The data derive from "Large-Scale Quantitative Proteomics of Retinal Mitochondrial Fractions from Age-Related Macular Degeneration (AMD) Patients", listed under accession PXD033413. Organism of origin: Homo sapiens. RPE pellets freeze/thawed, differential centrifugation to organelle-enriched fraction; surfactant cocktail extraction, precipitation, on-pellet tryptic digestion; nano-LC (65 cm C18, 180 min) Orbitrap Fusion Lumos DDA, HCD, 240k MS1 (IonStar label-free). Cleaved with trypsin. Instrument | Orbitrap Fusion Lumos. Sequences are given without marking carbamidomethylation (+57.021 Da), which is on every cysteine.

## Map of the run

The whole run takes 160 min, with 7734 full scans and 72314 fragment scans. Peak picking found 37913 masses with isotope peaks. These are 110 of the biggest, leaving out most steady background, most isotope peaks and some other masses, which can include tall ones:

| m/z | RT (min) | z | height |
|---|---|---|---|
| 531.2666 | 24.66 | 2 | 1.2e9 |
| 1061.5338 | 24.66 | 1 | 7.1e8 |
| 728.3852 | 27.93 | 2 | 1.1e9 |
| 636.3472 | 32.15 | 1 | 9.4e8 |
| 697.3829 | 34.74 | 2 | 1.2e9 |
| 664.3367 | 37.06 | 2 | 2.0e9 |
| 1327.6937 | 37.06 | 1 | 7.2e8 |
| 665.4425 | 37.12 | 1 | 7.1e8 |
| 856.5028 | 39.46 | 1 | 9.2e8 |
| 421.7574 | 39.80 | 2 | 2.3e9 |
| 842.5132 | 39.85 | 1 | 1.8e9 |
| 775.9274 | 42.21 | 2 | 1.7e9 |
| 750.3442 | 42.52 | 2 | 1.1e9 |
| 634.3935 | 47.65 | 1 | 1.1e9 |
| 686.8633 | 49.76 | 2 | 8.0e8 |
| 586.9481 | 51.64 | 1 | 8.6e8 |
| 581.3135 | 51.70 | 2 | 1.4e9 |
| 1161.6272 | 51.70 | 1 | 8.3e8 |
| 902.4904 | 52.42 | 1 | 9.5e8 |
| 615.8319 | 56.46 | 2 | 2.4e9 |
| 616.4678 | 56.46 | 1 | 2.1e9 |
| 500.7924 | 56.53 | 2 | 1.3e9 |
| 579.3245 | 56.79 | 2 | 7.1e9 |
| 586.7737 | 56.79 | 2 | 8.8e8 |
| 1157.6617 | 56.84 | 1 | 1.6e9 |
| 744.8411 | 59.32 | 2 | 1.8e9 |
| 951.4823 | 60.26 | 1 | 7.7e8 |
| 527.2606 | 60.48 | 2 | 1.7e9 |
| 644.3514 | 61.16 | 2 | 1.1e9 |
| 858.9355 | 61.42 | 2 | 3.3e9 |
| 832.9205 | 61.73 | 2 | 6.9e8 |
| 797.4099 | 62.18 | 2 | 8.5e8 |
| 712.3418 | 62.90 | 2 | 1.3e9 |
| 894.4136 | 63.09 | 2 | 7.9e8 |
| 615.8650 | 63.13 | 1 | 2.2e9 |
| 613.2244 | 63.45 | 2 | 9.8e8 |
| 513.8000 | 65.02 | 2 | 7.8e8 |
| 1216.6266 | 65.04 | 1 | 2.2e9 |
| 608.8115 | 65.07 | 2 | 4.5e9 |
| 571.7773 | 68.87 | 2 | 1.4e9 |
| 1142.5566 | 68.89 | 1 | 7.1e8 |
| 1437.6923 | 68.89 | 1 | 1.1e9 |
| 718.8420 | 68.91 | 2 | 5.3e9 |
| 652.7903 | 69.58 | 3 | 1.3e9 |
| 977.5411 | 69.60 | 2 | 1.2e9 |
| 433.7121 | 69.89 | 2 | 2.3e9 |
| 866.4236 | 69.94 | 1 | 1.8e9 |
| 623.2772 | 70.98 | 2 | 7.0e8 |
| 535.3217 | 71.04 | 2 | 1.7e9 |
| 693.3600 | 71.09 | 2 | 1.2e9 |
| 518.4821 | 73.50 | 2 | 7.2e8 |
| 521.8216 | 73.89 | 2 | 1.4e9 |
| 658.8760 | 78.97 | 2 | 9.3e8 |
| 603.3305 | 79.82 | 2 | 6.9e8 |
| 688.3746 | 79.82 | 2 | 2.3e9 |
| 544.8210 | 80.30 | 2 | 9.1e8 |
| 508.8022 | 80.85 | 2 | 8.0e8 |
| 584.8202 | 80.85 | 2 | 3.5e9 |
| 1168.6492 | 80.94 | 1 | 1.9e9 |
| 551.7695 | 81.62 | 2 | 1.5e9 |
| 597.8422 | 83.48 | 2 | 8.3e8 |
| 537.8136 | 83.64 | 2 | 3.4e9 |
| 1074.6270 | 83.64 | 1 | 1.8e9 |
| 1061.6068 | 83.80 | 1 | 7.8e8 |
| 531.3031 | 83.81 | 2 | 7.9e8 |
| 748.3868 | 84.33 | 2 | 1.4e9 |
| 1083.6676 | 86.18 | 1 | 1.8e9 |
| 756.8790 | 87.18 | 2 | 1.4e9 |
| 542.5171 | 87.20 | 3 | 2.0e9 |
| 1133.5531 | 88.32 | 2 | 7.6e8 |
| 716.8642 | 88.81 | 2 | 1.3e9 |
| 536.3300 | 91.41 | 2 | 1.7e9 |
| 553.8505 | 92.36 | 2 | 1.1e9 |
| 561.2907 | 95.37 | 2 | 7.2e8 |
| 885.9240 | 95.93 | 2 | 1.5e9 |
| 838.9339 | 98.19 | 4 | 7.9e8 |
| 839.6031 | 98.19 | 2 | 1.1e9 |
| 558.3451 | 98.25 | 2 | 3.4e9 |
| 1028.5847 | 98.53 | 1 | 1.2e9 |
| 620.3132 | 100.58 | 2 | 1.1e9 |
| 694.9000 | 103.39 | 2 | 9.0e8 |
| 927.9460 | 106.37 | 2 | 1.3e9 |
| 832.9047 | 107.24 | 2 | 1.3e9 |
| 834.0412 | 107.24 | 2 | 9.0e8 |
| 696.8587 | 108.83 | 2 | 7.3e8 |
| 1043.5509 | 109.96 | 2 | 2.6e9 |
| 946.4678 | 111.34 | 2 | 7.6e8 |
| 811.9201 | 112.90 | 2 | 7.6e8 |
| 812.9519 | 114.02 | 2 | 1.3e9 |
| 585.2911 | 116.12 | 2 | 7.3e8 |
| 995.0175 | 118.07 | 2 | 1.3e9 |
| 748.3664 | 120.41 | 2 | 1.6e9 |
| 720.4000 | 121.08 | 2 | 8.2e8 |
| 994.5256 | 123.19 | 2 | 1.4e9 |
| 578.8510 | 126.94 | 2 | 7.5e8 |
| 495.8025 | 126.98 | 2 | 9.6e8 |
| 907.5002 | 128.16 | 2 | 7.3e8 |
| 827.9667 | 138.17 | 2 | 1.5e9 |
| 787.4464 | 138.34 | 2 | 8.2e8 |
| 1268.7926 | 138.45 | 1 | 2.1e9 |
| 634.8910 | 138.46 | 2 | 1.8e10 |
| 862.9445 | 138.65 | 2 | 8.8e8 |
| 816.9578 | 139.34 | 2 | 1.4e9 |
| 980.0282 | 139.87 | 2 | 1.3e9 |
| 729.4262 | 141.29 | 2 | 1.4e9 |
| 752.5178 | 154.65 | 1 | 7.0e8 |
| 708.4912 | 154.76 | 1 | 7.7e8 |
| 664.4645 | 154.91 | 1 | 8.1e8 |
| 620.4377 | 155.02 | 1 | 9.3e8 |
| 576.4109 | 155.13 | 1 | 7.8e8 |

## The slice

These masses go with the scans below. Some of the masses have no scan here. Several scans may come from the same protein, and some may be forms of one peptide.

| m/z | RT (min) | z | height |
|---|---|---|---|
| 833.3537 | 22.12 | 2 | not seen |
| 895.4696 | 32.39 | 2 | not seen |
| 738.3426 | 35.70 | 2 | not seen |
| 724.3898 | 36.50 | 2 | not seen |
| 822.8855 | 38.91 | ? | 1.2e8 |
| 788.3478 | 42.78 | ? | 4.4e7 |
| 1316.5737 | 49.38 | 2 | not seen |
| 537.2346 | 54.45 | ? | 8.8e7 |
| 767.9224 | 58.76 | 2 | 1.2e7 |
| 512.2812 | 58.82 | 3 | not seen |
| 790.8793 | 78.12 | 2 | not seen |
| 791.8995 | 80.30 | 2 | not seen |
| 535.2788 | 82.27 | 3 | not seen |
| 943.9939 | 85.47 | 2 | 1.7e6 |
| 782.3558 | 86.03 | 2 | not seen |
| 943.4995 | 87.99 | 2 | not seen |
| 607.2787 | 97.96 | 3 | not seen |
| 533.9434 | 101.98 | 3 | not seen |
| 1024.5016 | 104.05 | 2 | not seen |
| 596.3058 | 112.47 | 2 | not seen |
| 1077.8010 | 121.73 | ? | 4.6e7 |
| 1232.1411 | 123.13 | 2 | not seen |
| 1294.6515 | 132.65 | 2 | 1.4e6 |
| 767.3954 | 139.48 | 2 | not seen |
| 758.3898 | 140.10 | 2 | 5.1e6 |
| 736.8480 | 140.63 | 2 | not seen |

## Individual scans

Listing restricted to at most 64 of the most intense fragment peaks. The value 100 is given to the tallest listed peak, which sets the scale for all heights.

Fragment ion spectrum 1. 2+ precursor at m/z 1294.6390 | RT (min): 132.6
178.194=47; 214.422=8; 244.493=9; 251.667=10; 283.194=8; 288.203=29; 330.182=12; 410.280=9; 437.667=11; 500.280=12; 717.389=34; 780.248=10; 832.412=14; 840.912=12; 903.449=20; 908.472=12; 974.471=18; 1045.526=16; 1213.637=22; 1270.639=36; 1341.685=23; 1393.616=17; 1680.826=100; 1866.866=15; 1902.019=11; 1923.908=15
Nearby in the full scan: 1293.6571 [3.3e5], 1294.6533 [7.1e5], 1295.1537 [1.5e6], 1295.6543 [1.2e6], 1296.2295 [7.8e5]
Proposed peptides: {"FSLFGLGGEPGGGAAGPAAAADGGTVDLR": "90%"}
Source protein: Golgi-resident adenosine 3',5'-bisphosphate 3'-phosphatase (BPNT2, Q9NX62)
Ions assigned: y2 (288.203), y7 (717.389), y8 (832.412), y9 (903.449), y10 (974.471), y11 (1045.526), y14 (1270.639), y15 (1341.685), y20 (1680.826), y20^2+ (840.912), y22 (1866.866), y23 (1923.908), b3-H2O (330.182)

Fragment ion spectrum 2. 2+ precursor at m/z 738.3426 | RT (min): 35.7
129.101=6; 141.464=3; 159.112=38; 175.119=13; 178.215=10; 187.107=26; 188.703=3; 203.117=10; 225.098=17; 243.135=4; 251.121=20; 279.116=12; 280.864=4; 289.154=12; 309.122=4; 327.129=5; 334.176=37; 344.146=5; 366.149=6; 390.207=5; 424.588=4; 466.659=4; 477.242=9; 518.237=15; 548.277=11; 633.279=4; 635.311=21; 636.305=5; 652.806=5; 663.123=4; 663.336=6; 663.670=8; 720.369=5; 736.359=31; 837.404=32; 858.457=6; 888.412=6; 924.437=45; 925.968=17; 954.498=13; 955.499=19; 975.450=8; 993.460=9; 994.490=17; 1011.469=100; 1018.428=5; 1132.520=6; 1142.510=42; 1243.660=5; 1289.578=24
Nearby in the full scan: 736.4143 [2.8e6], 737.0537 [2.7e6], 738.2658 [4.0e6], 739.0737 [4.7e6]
Proposed peptides: {"SVFMSSTTSASGTGR": "99%"}
Source protein: E3 UFM1-protein ligase 1 (UFL1, O94874)
Ions assigned: y1 (175.119), y4 (390.207), y5 (477.242), y6 (548.277), y7 (635.311), y8 (736.359), y9 (837.404), y10 (924.437), y11 (1011.469), y12 (1142.510), y13 (1289.578), b2 (187.107), b3 (334.176), y11-H2O (993.460), a2 (159.112), int(FM-CO) (251.121), int(FM) (279.116), int(FMS) (366.149)

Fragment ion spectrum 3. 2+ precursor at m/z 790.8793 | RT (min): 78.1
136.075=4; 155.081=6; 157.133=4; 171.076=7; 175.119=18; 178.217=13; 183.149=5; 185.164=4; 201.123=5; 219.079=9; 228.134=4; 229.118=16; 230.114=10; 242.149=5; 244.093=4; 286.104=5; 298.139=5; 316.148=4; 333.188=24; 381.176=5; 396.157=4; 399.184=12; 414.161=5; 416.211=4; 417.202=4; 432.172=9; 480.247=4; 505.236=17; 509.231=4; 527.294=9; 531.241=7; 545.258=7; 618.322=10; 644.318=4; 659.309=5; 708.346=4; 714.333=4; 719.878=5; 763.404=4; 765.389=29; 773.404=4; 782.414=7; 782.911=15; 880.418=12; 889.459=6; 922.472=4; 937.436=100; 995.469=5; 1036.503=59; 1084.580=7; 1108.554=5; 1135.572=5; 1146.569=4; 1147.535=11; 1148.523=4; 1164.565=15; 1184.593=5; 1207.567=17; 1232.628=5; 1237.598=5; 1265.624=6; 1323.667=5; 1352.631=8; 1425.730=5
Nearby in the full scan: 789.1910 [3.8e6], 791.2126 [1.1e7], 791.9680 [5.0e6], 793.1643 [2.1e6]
Proposed peptides: {"LDSTQVGDFLGDSAR": "99%"}
Source protein: Brefeldin A-inhibited guanine nucleotide-exchange protein 2 (ARFGEF2, Q9Y6D5)
Ions assigned: y1 (175.119), y3 (333.188), y5 (505.236), y6 (618.322), y7 (765.389), y8 (880.418), y9 (937.436), y10 (1036.503), y11 (1164.565), y12 (1265.624), y13 (1352.631), b2 (229.118), b3 (316.148), b4 (417.202), b5 (545.258), b6 (644.318), y11-H2O (1146.569), y11-NH3 (1147.535), b3-H2O (298.139), b4-H2O (399.184), a2 (201.123), int(QV) (228.134), int(TQ) (230.114), int(STQV) (416.211), int(DSTQ) (432.172)

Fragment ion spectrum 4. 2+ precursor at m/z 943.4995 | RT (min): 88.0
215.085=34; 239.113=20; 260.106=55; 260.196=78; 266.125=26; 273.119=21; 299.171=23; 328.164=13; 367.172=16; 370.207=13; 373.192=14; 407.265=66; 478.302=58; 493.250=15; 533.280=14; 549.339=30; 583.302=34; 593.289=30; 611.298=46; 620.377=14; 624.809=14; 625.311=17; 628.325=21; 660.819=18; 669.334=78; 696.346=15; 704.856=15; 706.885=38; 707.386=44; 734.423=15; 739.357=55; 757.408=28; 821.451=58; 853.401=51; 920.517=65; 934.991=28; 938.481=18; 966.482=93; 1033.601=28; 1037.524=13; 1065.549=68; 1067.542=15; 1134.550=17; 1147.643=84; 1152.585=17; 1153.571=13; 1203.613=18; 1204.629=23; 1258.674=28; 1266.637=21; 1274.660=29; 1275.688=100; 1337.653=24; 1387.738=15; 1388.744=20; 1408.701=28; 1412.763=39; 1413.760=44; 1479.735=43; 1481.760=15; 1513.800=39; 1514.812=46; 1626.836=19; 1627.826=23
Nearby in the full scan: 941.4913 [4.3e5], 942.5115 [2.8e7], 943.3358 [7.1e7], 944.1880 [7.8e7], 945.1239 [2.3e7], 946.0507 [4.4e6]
Proposed peptides: {"GAMITHQNIVSNAAAFLK": "99%"}
Source protein: Long-chain-fatty-acid--CoA ligase 5 (ACSL5, Q9ULC5)
Ions assigned: y2 (260.196), y3 (407.265), y4 (478.302), y5 (549.339), y6 (620.377), y7 (734.423), y8 (821.451), y9 (920.517), y10 (1033.601), y11 (1147.643), y12 (1275.688), y13 (1412.763), y13^2+ (706.885), y14 (1513.800), y14^2+ (757.408), b3 (260.106), b4 (373.192), b6 (611.298), b7 (739.357), b8 (853.401), b9 (966.482), b10 (1065.549), b10^2+ (533.280), b11 (1152.585), b12 (1266.637), b13 (1337.653), b13^2+ (669.334), b14 (1408.701), b14^2+ (704.856), b15 (1479.735), y12-NH3 (1258.674), b6-H2O (593.289), b12-H2O^2+ (624.809), b12-NH3^2+ (625.311), b13-NH3^2+ (660.819), b14-NH3^2+ (696.346), a6 (583.302), a9 (938.481), prec-NH3^2+ (934.991), int(TH) (239.113), int(HQ) (266.125), int(SNA) (273.119), int(NAAA) (328.164), int(THQ) (367.172), int(HQNI) (493.250), y13^2+ isotope (707.386), y13 isotope (1413.760), y14 isotope (1514.812)

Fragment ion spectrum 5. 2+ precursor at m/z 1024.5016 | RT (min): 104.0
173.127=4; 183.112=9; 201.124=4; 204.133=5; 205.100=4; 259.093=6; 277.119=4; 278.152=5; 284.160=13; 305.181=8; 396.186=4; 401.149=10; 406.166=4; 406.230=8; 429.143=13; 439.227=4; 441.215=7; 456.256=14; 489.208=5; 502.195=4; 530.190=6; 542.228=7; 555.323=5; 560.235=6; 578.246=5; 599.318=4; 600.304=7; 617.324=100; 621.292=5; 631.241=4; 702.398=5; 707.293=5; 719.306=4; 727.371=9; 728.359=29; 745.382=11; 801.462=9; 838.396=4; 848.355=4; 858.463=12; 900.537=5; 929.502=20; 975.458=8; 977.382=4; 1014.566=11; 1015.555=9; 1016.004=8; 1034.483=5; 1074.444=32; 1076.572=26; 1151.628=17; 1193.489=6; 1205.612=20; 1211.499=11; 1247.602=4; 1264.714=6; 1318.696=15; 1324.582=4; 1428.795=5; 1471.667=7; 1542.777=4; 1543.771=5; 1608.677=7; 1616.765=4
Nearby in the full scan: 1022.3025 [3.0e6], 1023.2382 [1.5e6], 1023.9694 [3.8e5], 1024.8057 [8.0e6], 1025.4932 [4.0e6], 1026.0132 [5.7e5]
Proposed peptides: {"VTTMD[Dehydrated]AELEFAIQPNTTGK": "60%", "VTT[Dehydrated]MDAELEFAIQPNTTGK": "15%", "VTTMDAE[Dehydrated]LEFAIQPNTTGK": "5%", "VT[Dehydrated]TMDAELEFAIQPNTTGK": "5%"}
Source protein: Ezrin (EZR, P15311) (or a close relative)
Ions assigned for the leading candidate: y2 (204.133), y3 (305.181), y4 (406.230), y6 (617.324), y7 (745.382), y8 (858.463), y9 (929.502), y10 (1076.572), y11 (1205.612), y12 (1318.696), b2 (201.124), y6-H2O (599.318), y7-H2O (727.371), y7-NH3 (728.359), b2-H2O (183.112), b3-H2O (284.160), a2 (173.127), int(EF) (277.119), int(TMD[Dehydrated]A) (401.149), int(MD[Dehydrated]AE) (429.143)

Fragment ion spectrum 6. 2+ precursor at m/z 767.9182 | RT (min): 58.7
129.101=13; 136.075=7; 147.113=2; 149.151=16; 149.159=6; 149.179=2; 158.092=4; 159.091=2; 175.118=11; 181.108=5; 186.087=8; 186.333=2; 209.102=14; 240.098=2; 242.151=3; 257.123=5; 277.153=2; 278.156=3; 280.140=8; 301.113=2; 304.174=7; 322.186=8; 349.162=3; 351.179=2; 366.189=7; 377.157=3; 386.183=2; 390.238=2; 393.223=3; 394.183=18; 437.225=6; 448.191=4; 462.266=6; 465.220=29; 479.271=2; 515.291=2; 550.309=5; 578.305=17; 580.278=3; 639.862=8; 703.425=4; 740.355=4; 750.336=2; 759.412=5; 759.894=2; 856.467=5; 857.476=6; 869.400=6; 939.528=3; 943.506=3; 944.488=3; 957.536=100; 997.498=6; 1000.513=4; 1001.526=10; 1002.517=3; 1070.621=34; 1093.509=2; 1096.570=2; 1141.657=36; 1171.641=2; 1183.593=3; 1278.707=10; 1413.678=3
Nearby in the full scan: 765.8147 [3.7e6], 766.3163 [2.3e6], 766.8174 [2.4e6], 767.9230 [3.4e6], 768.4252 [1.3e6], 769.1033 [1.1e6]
Proposed peptides: {"NAAHALPTTLGALER": "90%"}
Source protein: Procollagen galactosyltransferase 1 (COLGALT1, Q8NBJ5)
Ions assigned: y1 (175.118), y9 (957.536), y9^2+ (479.271), y10 (1070.621), y11 (1141.657), y12 (1278.707), y12^2+ (639.862), b2 (186.087), b3 (257.123), b4 (394.183), b5 (465.220), b6 (578.305), y9-H2O (939.528), b3-NH3 (240.098), b4-NH3 (377.157), b5-NH3 (448.191), a2 (158.092), a4 (366.189), a5 (437.225), a6 (550.309), prec-NH3^2+ (759.412), int(AH-CO) (181.108), int(AH) (209.102), int(LGA) (242.151), int(AAH) (280.140), int(HAL) (322.186), int(AAHA) (351.179), int(AHAL) (393.223)

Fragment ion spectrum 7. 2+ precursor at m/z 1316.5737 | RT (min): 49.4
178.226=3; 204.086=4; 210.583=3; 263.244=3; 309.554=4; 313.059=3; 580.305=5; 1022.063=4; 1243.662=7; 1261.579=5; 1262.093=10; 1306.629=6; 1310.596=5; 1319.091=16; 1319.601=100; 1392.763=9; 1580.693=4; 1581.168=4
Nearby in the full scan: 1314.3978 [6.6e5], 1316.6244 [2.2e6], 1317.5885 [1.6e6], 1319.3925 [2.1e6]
Proposed peptides: no reliable match

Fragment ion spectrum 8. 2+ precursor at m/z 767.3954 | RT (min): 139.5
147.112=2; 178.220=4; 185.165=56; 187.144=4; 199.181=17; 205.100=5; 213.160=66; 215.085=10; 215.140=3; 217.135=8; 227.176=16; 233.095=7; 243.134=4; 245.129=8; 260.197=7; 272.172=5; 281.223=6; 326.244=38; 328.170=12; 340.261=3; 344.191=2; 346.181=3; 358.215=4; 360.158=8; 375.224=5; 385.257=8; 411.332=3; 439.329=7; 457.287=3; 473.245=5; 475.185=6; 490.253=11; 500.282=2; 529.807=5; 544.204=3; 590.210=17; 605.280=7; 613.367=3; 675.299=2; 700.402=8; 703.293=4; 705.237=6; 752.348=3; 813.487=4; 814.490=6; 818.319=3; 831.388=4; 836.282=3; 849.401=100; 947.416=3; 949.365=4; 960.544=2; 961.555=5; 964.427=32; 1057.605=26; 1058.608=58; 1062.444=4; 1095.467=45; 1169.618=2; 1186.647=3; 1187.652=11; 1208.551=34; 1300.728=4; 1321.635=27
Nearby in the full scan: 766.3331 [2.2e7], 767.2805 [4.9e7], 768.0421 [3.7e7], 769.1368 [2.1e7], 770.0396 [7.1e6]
Proposed peptides: {"VIILMDPFDDDLK": "99%"}
Source protein: Long-chain-fatty-acid--CoA ligase 5 (ACSL5, Q9ULC5)
Ions assigned: y1 (147.112), y2 (260.197), y3 (375.224), y4 (490.253), y5 (605.280), y6 (752.348), y7 (849.401), y8 (964.427), y9 (1095.467), y10 (1208.551), y11 (1321.635), b2 (213.160), b3 (326.244), b4 (439.329), y7-H2O (831.388), a2 (185.165), a4 (411.332), int(II-CO) (199.181), int(PF-CO) (217.135), int(II) (227.176), int(PF) (245.129), int(IIL) (340.261), int(ILM) (358.215), int(LMD) (360.158), int(ILMD) (473.245), int(DPFD) (475.185), int(PFDDD) (590.210), int(PFDDDL) (703.293)

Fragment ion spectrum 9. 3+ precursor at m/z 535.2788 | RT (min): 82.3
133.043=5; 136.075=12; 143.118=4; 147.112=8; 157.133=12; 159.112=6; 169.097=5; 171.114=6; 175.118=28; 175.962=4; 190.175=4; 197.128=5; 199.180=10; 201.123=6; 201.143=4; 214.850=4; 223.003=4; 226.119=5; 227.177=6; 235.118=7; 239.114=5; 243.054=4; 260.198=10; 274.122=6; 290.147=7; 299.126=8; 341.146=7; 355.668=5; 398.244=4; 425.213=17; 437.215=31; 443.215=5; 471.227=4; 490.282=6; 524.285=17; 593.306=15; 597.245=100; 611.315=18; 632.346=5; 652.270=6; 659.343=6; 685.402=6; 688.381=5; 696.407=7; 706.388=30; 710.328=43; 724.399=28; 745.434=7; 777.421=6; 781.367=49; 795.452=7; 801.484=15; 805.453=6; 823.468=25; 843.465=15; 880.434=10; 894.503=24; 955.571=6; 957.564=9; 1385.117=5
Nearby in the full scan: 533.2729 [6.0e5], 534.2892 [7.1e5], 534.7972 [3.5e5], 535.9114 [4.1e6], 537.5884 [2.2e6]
Proposed peptides: {"SVTHVSLVALCFDR": "99%"}
Source protein: Bridge-like lipid transfer protein family member 1 (BLTP1, Q2LD37)
Ions assigned: y1 (175.118), y2 (290.147), y3 (437.215), y4 (597.245), y4^2+ (299.126), y5 (710.328), y5^2+ (355.668), y6 (781.367), y7 (880.434), b4 (425.213), b5 (524.285), b6 (611.315), b7 (724.399), b8 (823.468), b9 (894.503), b2-H2O (169.097), b6-H2O (593.306), b7-H2O (706.388), b8-H2O (805.453), a2 (159.112), a7 (696.407), int(VA-CO) (143.118), int(VA) (171.114), int(VT) (201.123), int(TH) (239.114), int(LC) (274.122), imm C(cam) (133.043)

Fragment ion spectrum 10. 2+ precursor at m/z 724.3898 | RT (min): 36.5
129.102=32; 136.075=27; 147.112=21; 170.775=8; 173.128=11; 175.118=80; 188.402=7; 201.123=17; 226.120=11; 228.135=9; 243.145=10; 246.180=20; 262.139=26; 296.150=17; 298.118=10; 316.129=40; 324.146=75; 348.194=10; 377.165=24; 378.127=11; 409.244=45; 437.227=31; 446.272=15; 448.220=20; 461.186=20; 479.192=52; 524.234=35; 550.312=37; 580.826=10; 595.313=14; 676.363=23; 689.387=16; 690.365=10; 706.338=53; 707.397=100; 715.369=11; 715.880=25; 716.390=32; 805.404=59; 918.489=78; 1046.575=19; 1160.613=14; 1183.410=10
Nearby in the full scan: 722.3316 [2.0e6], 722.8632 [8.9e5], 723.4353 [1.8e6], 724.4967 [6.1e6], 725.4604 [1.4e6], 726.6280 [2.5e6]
Proposed peptides: {"SSLNKLETEGTLR": "99%"}
Source protein: Bridge-like lipid transfer protein family member 1 (BLTP1, Q2LD37)
Ions assigned: y1 (175.118), y4 (446.272), y6 (676.363), y7 (805.404), y8 (918.489), y9 (1046.575), y10 (1160.613), prec-NH3^2+ (715.880)

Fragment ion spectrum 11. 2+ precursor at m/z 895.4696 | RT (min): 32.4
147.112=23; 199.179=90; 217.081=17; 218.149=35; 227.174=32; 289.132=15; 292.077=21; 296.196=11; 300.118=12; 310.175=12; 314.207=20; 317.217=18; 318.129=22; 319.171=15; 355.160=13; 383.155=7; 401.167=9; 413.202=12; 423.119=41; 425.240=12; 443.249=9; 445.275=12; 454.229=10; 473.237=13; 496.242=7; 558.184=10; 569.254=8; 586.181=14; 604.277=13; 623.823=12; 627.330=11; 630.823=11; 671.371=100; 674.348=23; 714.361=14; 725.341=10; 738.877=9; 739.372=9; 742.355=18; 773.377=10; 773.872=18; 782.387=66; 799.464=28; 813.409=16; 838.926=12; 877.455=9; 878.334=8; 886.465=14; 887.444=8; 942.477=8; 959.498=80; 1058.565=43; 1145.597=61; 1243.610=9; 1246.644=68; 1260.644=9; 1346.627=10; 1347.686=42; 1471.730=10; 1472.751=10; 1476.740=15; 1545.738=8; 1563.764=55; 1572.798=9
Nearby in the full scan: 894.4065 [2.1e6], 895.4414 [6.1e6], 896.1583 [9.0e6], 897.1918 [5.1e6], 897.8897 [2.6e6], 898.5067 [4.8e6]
Proposed peptides: {"LISETTSVCKPEQVAK": "99%"}
Source protein: 3-ketodihydrosphingosine reductase (KDSR, Q06136)
Ions assigned: y1 (147.112), y2 (218.149), y3 (317.217), y4 (445.275), y6 (671.371), y7 (799.464), y8 (959.498), y9 (1058.565), y10 (1145.597), y11 (1246.644), y11^2+ (623.823), y12 (1347.686), y12^2+ (674.348), y13 (1476.740), y13^2+ (738.877), y14 (1563.764), y14^2+ (782.387), y15^2+ (838.926), b2 (227.174), b3 (314.207), b4 (443.249), b14 (1572.798), y8-NH3 (942.477), y14-H2O (1545.738), y14-H2O^2+ (773.377), y14-NH3^2+ (773.872), b3-H2O (296.196), b4-H2O (425.240), b6-H2O (627.330), b7-H2O (714.361), b15-H2O^2+ (813.409), a2 (199.179), prec-H2O^2+ (886.465), int(SE) (217.081), int(CK) (289.132), int(SET-H2O) (300.118), int(SET) (318.129), int(PEQ) (355.160), int(PEQV) (454.229), y13^2+ isotope (739.372)

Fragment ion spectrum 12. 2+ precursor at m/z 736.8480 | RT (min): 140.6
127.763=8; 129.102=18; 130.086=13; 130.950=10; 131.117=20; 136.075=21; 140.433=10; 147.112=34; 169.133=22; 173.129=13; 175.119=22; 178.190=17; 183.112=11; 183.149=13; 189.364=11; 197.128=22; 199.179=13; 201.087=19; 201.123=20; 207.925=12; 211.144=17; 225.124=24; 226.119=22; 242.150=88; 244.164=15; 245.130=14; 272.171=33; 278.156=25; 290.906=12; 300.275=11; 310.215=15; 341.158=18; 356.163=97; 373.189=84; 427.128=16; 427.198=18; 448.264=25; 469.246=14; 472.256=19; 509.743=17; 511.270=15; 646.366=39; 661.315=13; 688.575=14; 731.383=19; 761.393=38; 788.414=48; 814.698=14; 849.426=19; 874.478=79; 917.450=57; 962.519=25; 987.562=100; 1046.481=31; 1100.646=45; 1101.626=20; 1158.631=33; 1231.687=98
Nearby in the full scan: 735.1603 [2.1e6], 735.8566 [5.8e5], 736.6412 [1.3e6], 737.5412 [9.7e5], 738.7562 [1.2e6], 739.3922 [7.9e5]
Proposed peptides: {"[Gln->pyro-Glu]-QLMAEEGPWGLMK": "99%"}
Source protein: Solute carrier family 25 member 44 (SLC25A44, Q96H78)
Ions assigned: y1 (147.112), y2 (278.156), y4 (448.264), y6 (731.383), y7 (788.414), y8 (917.450), y9 (1046.481), b2 (225.124), b3 (356.163), b4 (427.198), y1-H2O (129.102), y1-NH3 (130.086), a2 (197.128), int(GPW) (341.158)
Probably mixed in: LQMLIIDNFIPR [z=2] - y1 (175.119), b2 (242.150), y2 (272.171), b3 (373.189), y5 (646.366), y6 (761.393), y7 (874.478), y8 (987.562), y9 (1100.646), y10 (1231.687)

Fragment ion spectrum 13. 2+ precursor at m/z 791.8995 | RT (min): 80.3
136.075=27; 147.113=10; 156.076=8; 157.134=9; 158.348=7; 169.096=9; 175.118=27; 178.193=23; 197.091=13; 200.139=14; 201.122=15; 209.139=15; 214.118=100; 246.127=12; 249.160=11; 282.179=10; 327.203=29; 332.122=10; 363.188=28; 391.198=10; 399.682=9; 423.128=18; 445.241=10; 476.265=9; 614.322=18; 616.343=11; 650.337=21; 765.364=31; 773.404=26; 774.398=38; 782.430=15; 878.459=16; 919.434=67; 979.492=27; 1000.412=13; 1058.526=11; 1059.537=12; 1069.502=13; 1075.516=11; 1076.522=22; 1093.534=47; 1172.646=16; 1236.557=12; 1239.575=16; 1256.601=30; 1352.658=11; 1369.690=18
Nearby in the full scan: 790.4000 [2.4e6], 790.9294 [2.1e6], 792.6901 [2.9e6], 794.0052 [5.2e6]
Proposed peptides: {"VNLYNTLDSSITDK": "99%"}
Source protein: Bridge-like lipid transfer protein family member 1 (BLTP1, Q2LD37)
Ions assigned: y1 (147.113), y3 (363.188), y4 (476.265), y6 (650.337), y7 (765.364), y8 (878.459), y9 (979.492), y10 (1093.534), y11 (1256.601), y12 (1369.690), b2 (214.118), b3 (327.203), y10-H2O (1075.516), y10-NH3 (1076.522), y11-NH3 (1239.575), y12-NH3 (1352.658), b2-NH3 (197.091), int(SI) (201.122), int(NLY) (391.198), imm Y (136.075)

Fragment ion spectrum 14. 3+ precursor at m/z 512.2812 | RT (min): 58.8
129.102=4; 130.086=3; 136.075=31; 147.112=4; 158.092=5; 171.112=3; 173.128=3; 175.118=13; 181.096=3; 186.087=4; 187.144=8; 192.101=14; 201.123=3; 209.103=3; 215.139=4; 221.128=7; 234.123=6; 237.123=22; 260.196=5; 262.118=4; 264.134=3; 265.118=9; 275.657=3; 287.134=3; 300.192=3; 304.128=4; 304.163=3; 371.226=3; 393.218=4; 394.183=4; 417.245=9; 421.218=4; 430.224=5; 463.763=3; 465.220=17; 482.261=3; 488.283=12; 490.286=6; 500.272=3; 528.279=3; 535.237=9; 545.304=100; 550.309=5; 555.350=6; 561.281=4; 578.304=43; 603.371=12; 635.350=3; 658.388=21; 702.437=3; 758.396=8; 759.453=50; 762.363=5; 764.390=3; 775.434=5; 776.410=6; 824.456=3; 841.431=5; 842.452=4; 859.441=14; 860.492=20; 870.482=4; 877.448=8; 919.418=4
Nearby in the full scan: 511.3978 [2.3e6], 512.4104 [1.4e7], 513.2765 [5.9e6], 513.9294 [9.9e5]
Same neutral mass as scan 6, at another charge and at about the same time. Recurring here: that scan's b2, b4, b5, b6 and y1.
Proposed peptides: {"NAAHALPTTLGALER": "99%"}
Source protein: Procollagen galactosyltransferase 1 (COLGALT1, Q8NBJ5)
Ions assigned: y1 (175.118), y2 (304.163), y3 (417.245), y4 (488.283), y5 (545.304), y6 (658.388), b2 (186.087), b4 (394.183), b5 (465.220), b6 (578.304), b8 (776.410), b9 (877.448), y2-NH3 (287.134), y5-NH3 (528.279), b6-NH3 (561.281), b8-H2O (758.396), b9-H2O (859.441), b9-H2O^2+ (430.224), a2 (158.092), a6 (550.309), int(LG) (171.112), int(TL-CO) (187.144), int(AH) (209.103), int(TL) (215.139)

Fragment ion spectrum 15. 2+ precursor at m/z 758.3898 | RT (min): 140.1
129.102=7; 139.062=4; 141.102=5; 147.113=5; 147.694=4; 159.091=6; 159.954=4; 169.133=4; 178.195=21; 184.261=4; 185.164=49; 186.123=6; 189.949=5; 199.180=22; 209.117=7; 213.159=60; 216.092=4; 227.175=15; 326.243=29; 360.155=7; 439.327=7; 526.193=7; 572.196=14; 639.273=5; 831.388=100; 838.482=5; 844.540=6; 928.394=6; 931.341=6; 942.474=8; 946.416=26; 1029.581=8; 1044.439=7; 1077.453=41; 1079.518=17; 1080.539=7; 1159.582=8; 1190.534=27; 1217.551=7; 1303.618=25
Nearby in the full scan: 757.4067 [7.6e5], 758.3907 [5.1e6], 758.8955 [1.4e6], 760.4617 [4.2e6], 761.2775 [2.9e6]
Proposed peptides: {"VIILMDPFDDD[Dehydrated]LK": "30%", "VIILMDPFDD[Dehydrated]DLK": "30%", "VIILMDPFD[Dehydrated]DDLK": "30%"}
Source protein: Long-chain-fatty-acid--CoA ligase 5 (ACSL5, Q9ULC5)
Ions assigned for the leading candidate: y1 (147.113), y7 (831.388), y8 (946.416), y9 (1077.453), y10 (1190.534), y11 (1303.618), b2 (213.159), b3 (326.243), b4 (439.327), y1-H2O (129.102), y8-H2O (928.394), a2 (185.164), int(II-CO) (199.180), int(II) (227.175), int(LMD) (360.155), int(PFDDD[Dehydrated]) (572.196)

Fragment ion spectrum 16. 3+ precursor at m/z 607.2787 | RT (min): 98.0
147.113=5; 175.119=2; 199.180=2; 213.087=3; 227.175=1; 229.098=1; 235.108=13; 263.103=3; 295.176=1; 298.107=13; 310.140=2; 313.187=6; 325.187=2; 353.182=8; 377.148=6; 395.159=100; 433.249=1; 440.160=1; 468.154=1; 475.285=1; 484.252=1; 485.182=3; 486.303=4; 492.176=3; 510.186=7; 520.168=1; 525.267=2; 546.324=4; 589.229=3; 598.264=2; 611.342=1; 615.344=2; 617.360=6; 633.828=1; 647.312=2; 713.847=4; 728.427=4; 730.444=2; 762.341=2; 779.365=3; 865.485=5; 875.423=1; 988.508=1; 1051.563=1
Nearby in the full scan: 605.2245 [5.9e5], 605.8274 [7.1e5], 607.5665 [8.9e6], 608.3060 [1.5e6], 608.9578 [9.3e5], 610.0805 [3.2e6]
Proposed peptides: {"DFMCNTWHLEPTLR": "99%"}
Source protein: Bridge-like lipid transfer protein family member 1 (BLTP1, Q2LD37)
Ions assigned: y1 (175.119), y4 (486.303), y5 (615.344), y6 (728.427), y7 (865.485), y7^2+ (433.249), y8 (1051.563), y10^2+ (633.828), y11^2+ (713.847), y12^2+ (779.365), b2 (263.103), a2 (235.108)

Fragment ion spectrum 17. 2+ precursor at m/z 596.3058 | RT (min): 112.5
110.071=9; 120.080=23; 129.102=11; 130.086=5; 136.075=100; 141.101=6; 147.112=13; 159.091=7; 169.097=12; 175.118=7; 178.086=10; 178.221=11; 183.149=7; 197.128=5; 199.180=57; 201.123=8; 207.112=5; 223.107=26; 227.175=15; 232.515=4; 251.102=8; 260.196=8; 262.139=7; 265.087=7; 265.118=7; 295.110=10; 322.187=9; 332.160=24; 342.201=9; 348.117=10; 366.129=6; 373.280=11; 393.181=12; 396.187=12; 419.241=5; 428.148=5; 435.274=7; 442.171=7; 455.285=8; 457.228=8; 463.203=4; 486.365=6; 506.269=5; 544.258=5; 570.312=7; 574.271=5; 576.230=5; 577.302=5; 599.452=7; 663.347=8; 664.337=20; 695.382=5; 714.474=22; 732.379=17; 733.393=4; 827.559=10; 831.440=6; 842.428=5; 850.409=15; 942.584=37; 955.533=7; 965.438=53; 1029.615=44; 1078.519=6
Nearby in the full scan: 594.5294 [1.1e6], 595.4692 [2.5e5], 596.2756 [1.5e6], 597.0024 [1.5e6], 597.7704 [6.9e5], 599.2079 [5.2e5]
Proposed peptides: {"LIDWSALMDK": "99%"}
Source protein: Serine/threonine-protein kinase N2 (PKN2, Q16513)
Ions assigned: y1 (147.112), y2 (262.139), y3 (393.181), y4 (506.269), y5 (577.302), y6 (664.337), y7 (850.409), y8 (965.438), y9 (1078.519), b2 (227.175), b3 (342.201), y1-H2O (129.102), y1-NH3 (130.086), a2 (199.180), imm W (159.091)
Probably mixed in: YSDIDIILLK [z=2] - b2 (251.102), y2 (260.196), b3 (366.129), y3 (373.280), y4 (486.365), y5 (599.452), y6 (714.474), y7 (827.559), y8 (942.584), y9 (1029.615)

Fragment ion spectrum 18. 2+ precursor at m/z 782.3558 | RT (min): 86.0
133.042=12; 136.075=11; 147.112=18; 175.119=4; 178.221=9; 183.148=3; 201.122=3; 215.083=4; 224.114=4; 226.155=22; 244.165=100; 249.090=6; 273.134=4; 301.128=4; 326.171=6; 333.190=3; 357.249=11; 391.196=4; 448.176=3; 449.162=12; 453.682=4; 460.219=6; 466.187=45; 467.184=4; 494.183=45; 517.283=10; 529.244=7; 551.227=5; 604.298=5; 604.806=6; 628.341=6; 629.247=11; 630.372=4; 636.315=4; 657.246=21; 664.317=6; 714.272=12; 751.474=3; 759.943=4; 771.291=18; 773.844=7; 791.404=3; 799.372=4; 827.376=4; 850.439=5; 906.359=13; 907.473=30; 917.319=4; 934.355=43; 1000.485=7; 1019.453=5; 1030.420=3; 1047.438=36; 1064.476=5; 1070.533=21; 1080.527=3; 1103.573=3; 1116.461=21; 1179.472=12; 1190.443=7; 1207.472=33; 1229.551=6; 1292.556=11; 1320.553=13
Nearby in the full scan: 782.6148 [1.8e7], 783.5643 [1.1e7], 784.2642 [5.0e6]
Proposed peptides: no confident match

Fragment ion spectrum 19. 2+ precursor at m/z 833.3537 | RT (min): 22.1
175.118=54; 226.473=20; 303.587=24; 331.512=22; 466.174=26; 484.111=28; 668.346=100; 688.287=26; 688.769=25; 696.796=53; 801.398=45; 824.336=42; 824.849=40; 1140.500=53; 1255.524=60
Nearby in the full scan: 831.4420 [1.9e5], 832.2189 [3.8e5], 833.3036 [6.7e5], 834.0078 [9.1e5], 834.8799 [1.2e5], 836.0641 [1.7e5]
Proposed peptides: {"LCHDNNEDHQLDR": "90%"}
Source protein: RING finger and CHY zinc finger domain-containing protein 1 (RCHY1, Q96PM5)
Ions assigned: y1 (175.118), y5 (668.346), y9 (1140.500), y10 (1255.524), y11^2+ (696.796), y11-NH3^2+ (688.287)

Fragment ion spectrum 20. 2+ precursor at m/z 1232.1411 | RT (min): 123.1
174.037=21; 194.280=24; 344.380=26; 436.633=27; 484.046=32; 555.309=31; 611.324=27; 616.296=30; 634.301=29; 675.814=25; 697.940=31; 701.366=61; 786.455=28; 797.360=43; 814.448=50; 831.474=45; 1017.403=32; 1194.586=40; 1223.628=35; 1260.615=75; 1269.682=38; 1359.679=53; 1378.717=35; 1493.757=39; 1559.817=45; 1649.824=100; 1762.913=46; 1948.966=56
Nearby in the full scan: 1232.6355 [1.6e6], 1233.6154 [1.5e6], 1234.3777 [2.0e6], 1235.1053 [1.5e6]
Proposed peptides: {"KGTDLWLGVDALGLNIYEKDDK": "90%"}
Source protein: Ezrin (EZR, P15311)
Ions assigned: y5 (634.301), y6 (797.360), y10 (1194.586), y12 (1378.717), y13 (1493.757), y15 (1649.824), y16 (1762.913), y17 (1948.966), b6 (701.366), b7 (814.448), b12 (1269.682), y5-H2O (616.296), prec-NH3^2+ (1223.628)

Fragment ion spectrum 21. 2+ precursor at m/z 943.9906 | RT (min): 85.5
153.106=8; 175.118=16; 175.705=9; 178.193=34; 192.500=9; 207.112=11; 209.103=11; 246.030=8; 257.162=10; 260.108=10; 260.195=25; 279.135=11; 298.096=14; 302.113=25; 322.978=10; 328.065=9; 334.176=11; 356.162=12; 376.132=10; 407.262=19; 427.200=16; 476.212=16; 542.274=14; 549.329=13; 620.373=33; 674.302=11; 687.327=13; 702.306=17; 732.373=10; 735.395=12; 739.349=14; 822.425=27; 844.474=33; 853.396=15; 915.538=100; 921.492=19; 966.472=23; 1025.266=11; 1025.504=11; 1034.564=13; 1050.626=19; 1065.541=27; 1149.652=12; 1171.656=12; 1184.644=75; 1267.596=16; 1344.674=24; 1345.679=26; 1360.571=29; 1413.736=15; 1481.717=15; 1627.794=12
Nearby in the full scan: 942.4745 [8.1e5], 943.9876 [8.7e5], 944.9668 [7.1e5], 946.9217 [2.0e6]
Compared with scan 4, the neutral mass is about 0.98 Da heavier. Shared peaks include scan 4's b7, b8, b9, b10, y2, y3, y5 and y6. Shifted by that mass: scan 4's b12 to 1267.596, y7 to 735.395, y8 to 822.425, y9 to 921.492, y10 to 1034.564.
Proposed peptides: {"GAMITHQNIVSN[Deamidated]AAAFLK": "99%"}
Source protein: Long-chain-fatty-acid--CoA ligase 5 (ACSL5, Q9ULC5)
Ions assigned: y2 (260.195), y3 (407.262), y5 (549.329), y6 (620.373), y7 (735.395), y8 (822.425), y9 (921.492), y10 (1034.564), y13 (1413.736), b3 (260.108), b7 (739.349), b8 (853.396), b9 (966.472), b10 (1065.541), b12 (1267.596), b16 (1627.794)

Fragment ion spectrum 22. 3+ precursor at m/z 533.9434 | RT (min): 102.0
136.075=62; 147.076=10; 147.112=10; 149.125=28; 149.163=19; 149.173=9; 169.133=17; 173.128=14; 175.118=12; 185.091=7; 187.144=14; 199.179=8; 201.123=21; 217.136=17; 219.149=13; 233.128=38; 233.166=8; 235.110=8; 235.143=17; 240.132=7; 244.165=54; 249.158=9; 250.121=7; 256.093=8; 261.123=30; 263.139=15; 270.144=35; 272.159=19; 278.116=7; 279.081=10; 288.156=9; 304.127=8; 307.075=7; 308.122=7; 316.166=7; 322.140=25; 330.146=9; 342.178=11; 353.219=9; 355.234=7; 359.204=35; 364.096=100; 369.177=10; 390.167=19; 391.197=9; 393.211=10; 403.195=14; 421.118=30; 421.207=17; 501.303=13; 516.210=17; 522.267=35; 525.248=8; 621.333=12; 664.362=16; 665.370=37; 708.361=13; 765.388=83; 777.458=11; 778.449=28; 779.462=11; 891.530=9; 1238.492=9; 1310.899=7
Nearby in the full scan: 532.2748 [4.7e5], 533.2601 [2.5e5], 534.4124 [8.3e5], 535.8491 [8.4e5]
Proposed peptides: {"LMSINYLGSVYPSR": "90%"}
Source protein: 3-ketodihydrosphingosine reductase (KDSR, Q06136)
Ions assigned: y1 (175.118), y3 (359.204), y4 (522.267), y5 (621.333), y6 (708.361), y7 (765.388), y3-NH3 (342.178), a2 (217.136), int(INY) (391.197), int(YLGS) (421.207), imm Y (136.075)

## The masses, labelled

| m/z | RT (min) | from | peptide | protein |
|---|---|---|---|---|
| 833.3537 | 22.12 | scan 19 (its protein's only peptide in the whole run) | LCHDNNEDHQLDR | RCHY1 (rests on one peptide) |
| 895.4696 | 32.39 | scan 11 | LISETTSVCKPEQVAK | KDSR |
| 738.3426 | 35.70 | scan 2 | SVFMSSTTSASGTGR | UFL1 |
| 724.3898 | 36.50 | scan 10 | SSLNKLETEGTLR | BLTP1 |
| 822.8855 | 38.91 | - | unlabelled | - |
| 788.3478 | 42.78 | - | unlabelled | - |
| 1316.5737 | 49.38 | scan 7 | unlabelled | - |
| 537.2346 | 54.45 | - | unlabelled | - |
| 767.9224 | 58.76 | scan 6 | NAAHALPTTLGALER | COLGALT1 |
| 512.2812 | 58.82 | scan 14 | NAAHALPTTLGALER | COLGALT1 |
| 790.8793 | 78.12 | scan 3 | LDSTQVGDFLGDSAR | ARFGEF2 |
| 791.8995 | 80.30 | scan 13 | VNLYNTLDSSITDK | BLTP1 |
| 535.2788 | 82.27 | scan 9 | SVTHVSLVALCFDR | BLTP1 |
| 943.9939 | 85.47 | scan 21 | GAMITHQNIVSN[Deamidated]AAAFLK | ACSL5 |
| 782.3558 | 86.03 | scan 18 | unlabelled | - |
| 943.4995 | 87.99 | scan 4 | GAMITHQNIVSNAAAFLK | ACSL5 |
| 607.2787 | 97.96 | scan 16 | DFMCNTWHLEPTLR | BLTP1 |
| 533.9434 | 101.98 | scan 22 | LMSINYLGSVYPSR | KDSR |
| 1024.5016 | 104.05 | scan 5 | VTTMD[Dehydrated]AELEFAIQPNTTGK (site uncertain) | EZR (or a close relative) |
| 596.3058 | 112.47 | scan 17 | LIDWSALMDK | PKN2 |
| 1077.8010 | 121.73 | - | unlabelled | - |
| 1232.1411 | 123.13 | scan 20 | KGTDLWLGVDALGLNIYEKDDK | EZR |
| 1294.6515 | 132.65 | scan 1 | FSLFGLGGEPGGGAAGPAAAADGGTVDLR | BPNT2 |
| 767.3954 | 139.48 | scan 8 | VIILMDPFDDDLK | ACSL5 |
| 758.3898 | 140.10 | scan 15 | VIILMDPFDDD[Dehydrated]LK (site uncertain) | ACSL5 |
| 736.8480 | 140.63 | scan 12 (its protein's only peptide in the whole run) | [Gln->pyro-Glu]-QLMAEEGPWGLMK | SLC25A44 (rests on one peptide) |

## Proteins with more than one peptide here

- Scans 4, 8, 15 and 21: 2 peptides of Long-chain-fatty-acid--CoA ligase 5 (ACSL5, Q9ULC5). These scans cover residues 208-220 and 270-287 of its 683 residues.
- Scans 5 and 20: 2 peptides of Ezrin (EZR, P15311). These scans cover residues 9-27 and 212-233 of its 586 residues. 1 of the peptides could also come from a close relative.
- Scans 9, 10, 13 and 16: 4 peptides of Bridge-like lipid transfer protein family member 1 (BLTP1, Q2LD37). These scans cover residues 1749-1762, 2049-2061, 4530-4543 and 4921-4934 of its 5005 residues.
- Scans 11 and 22: 2 peptides of 3-ketodihydrosphingosine reductase (KDSR, Q06136). These scans cover residues 141-154 and 237-252 of its 332 residues.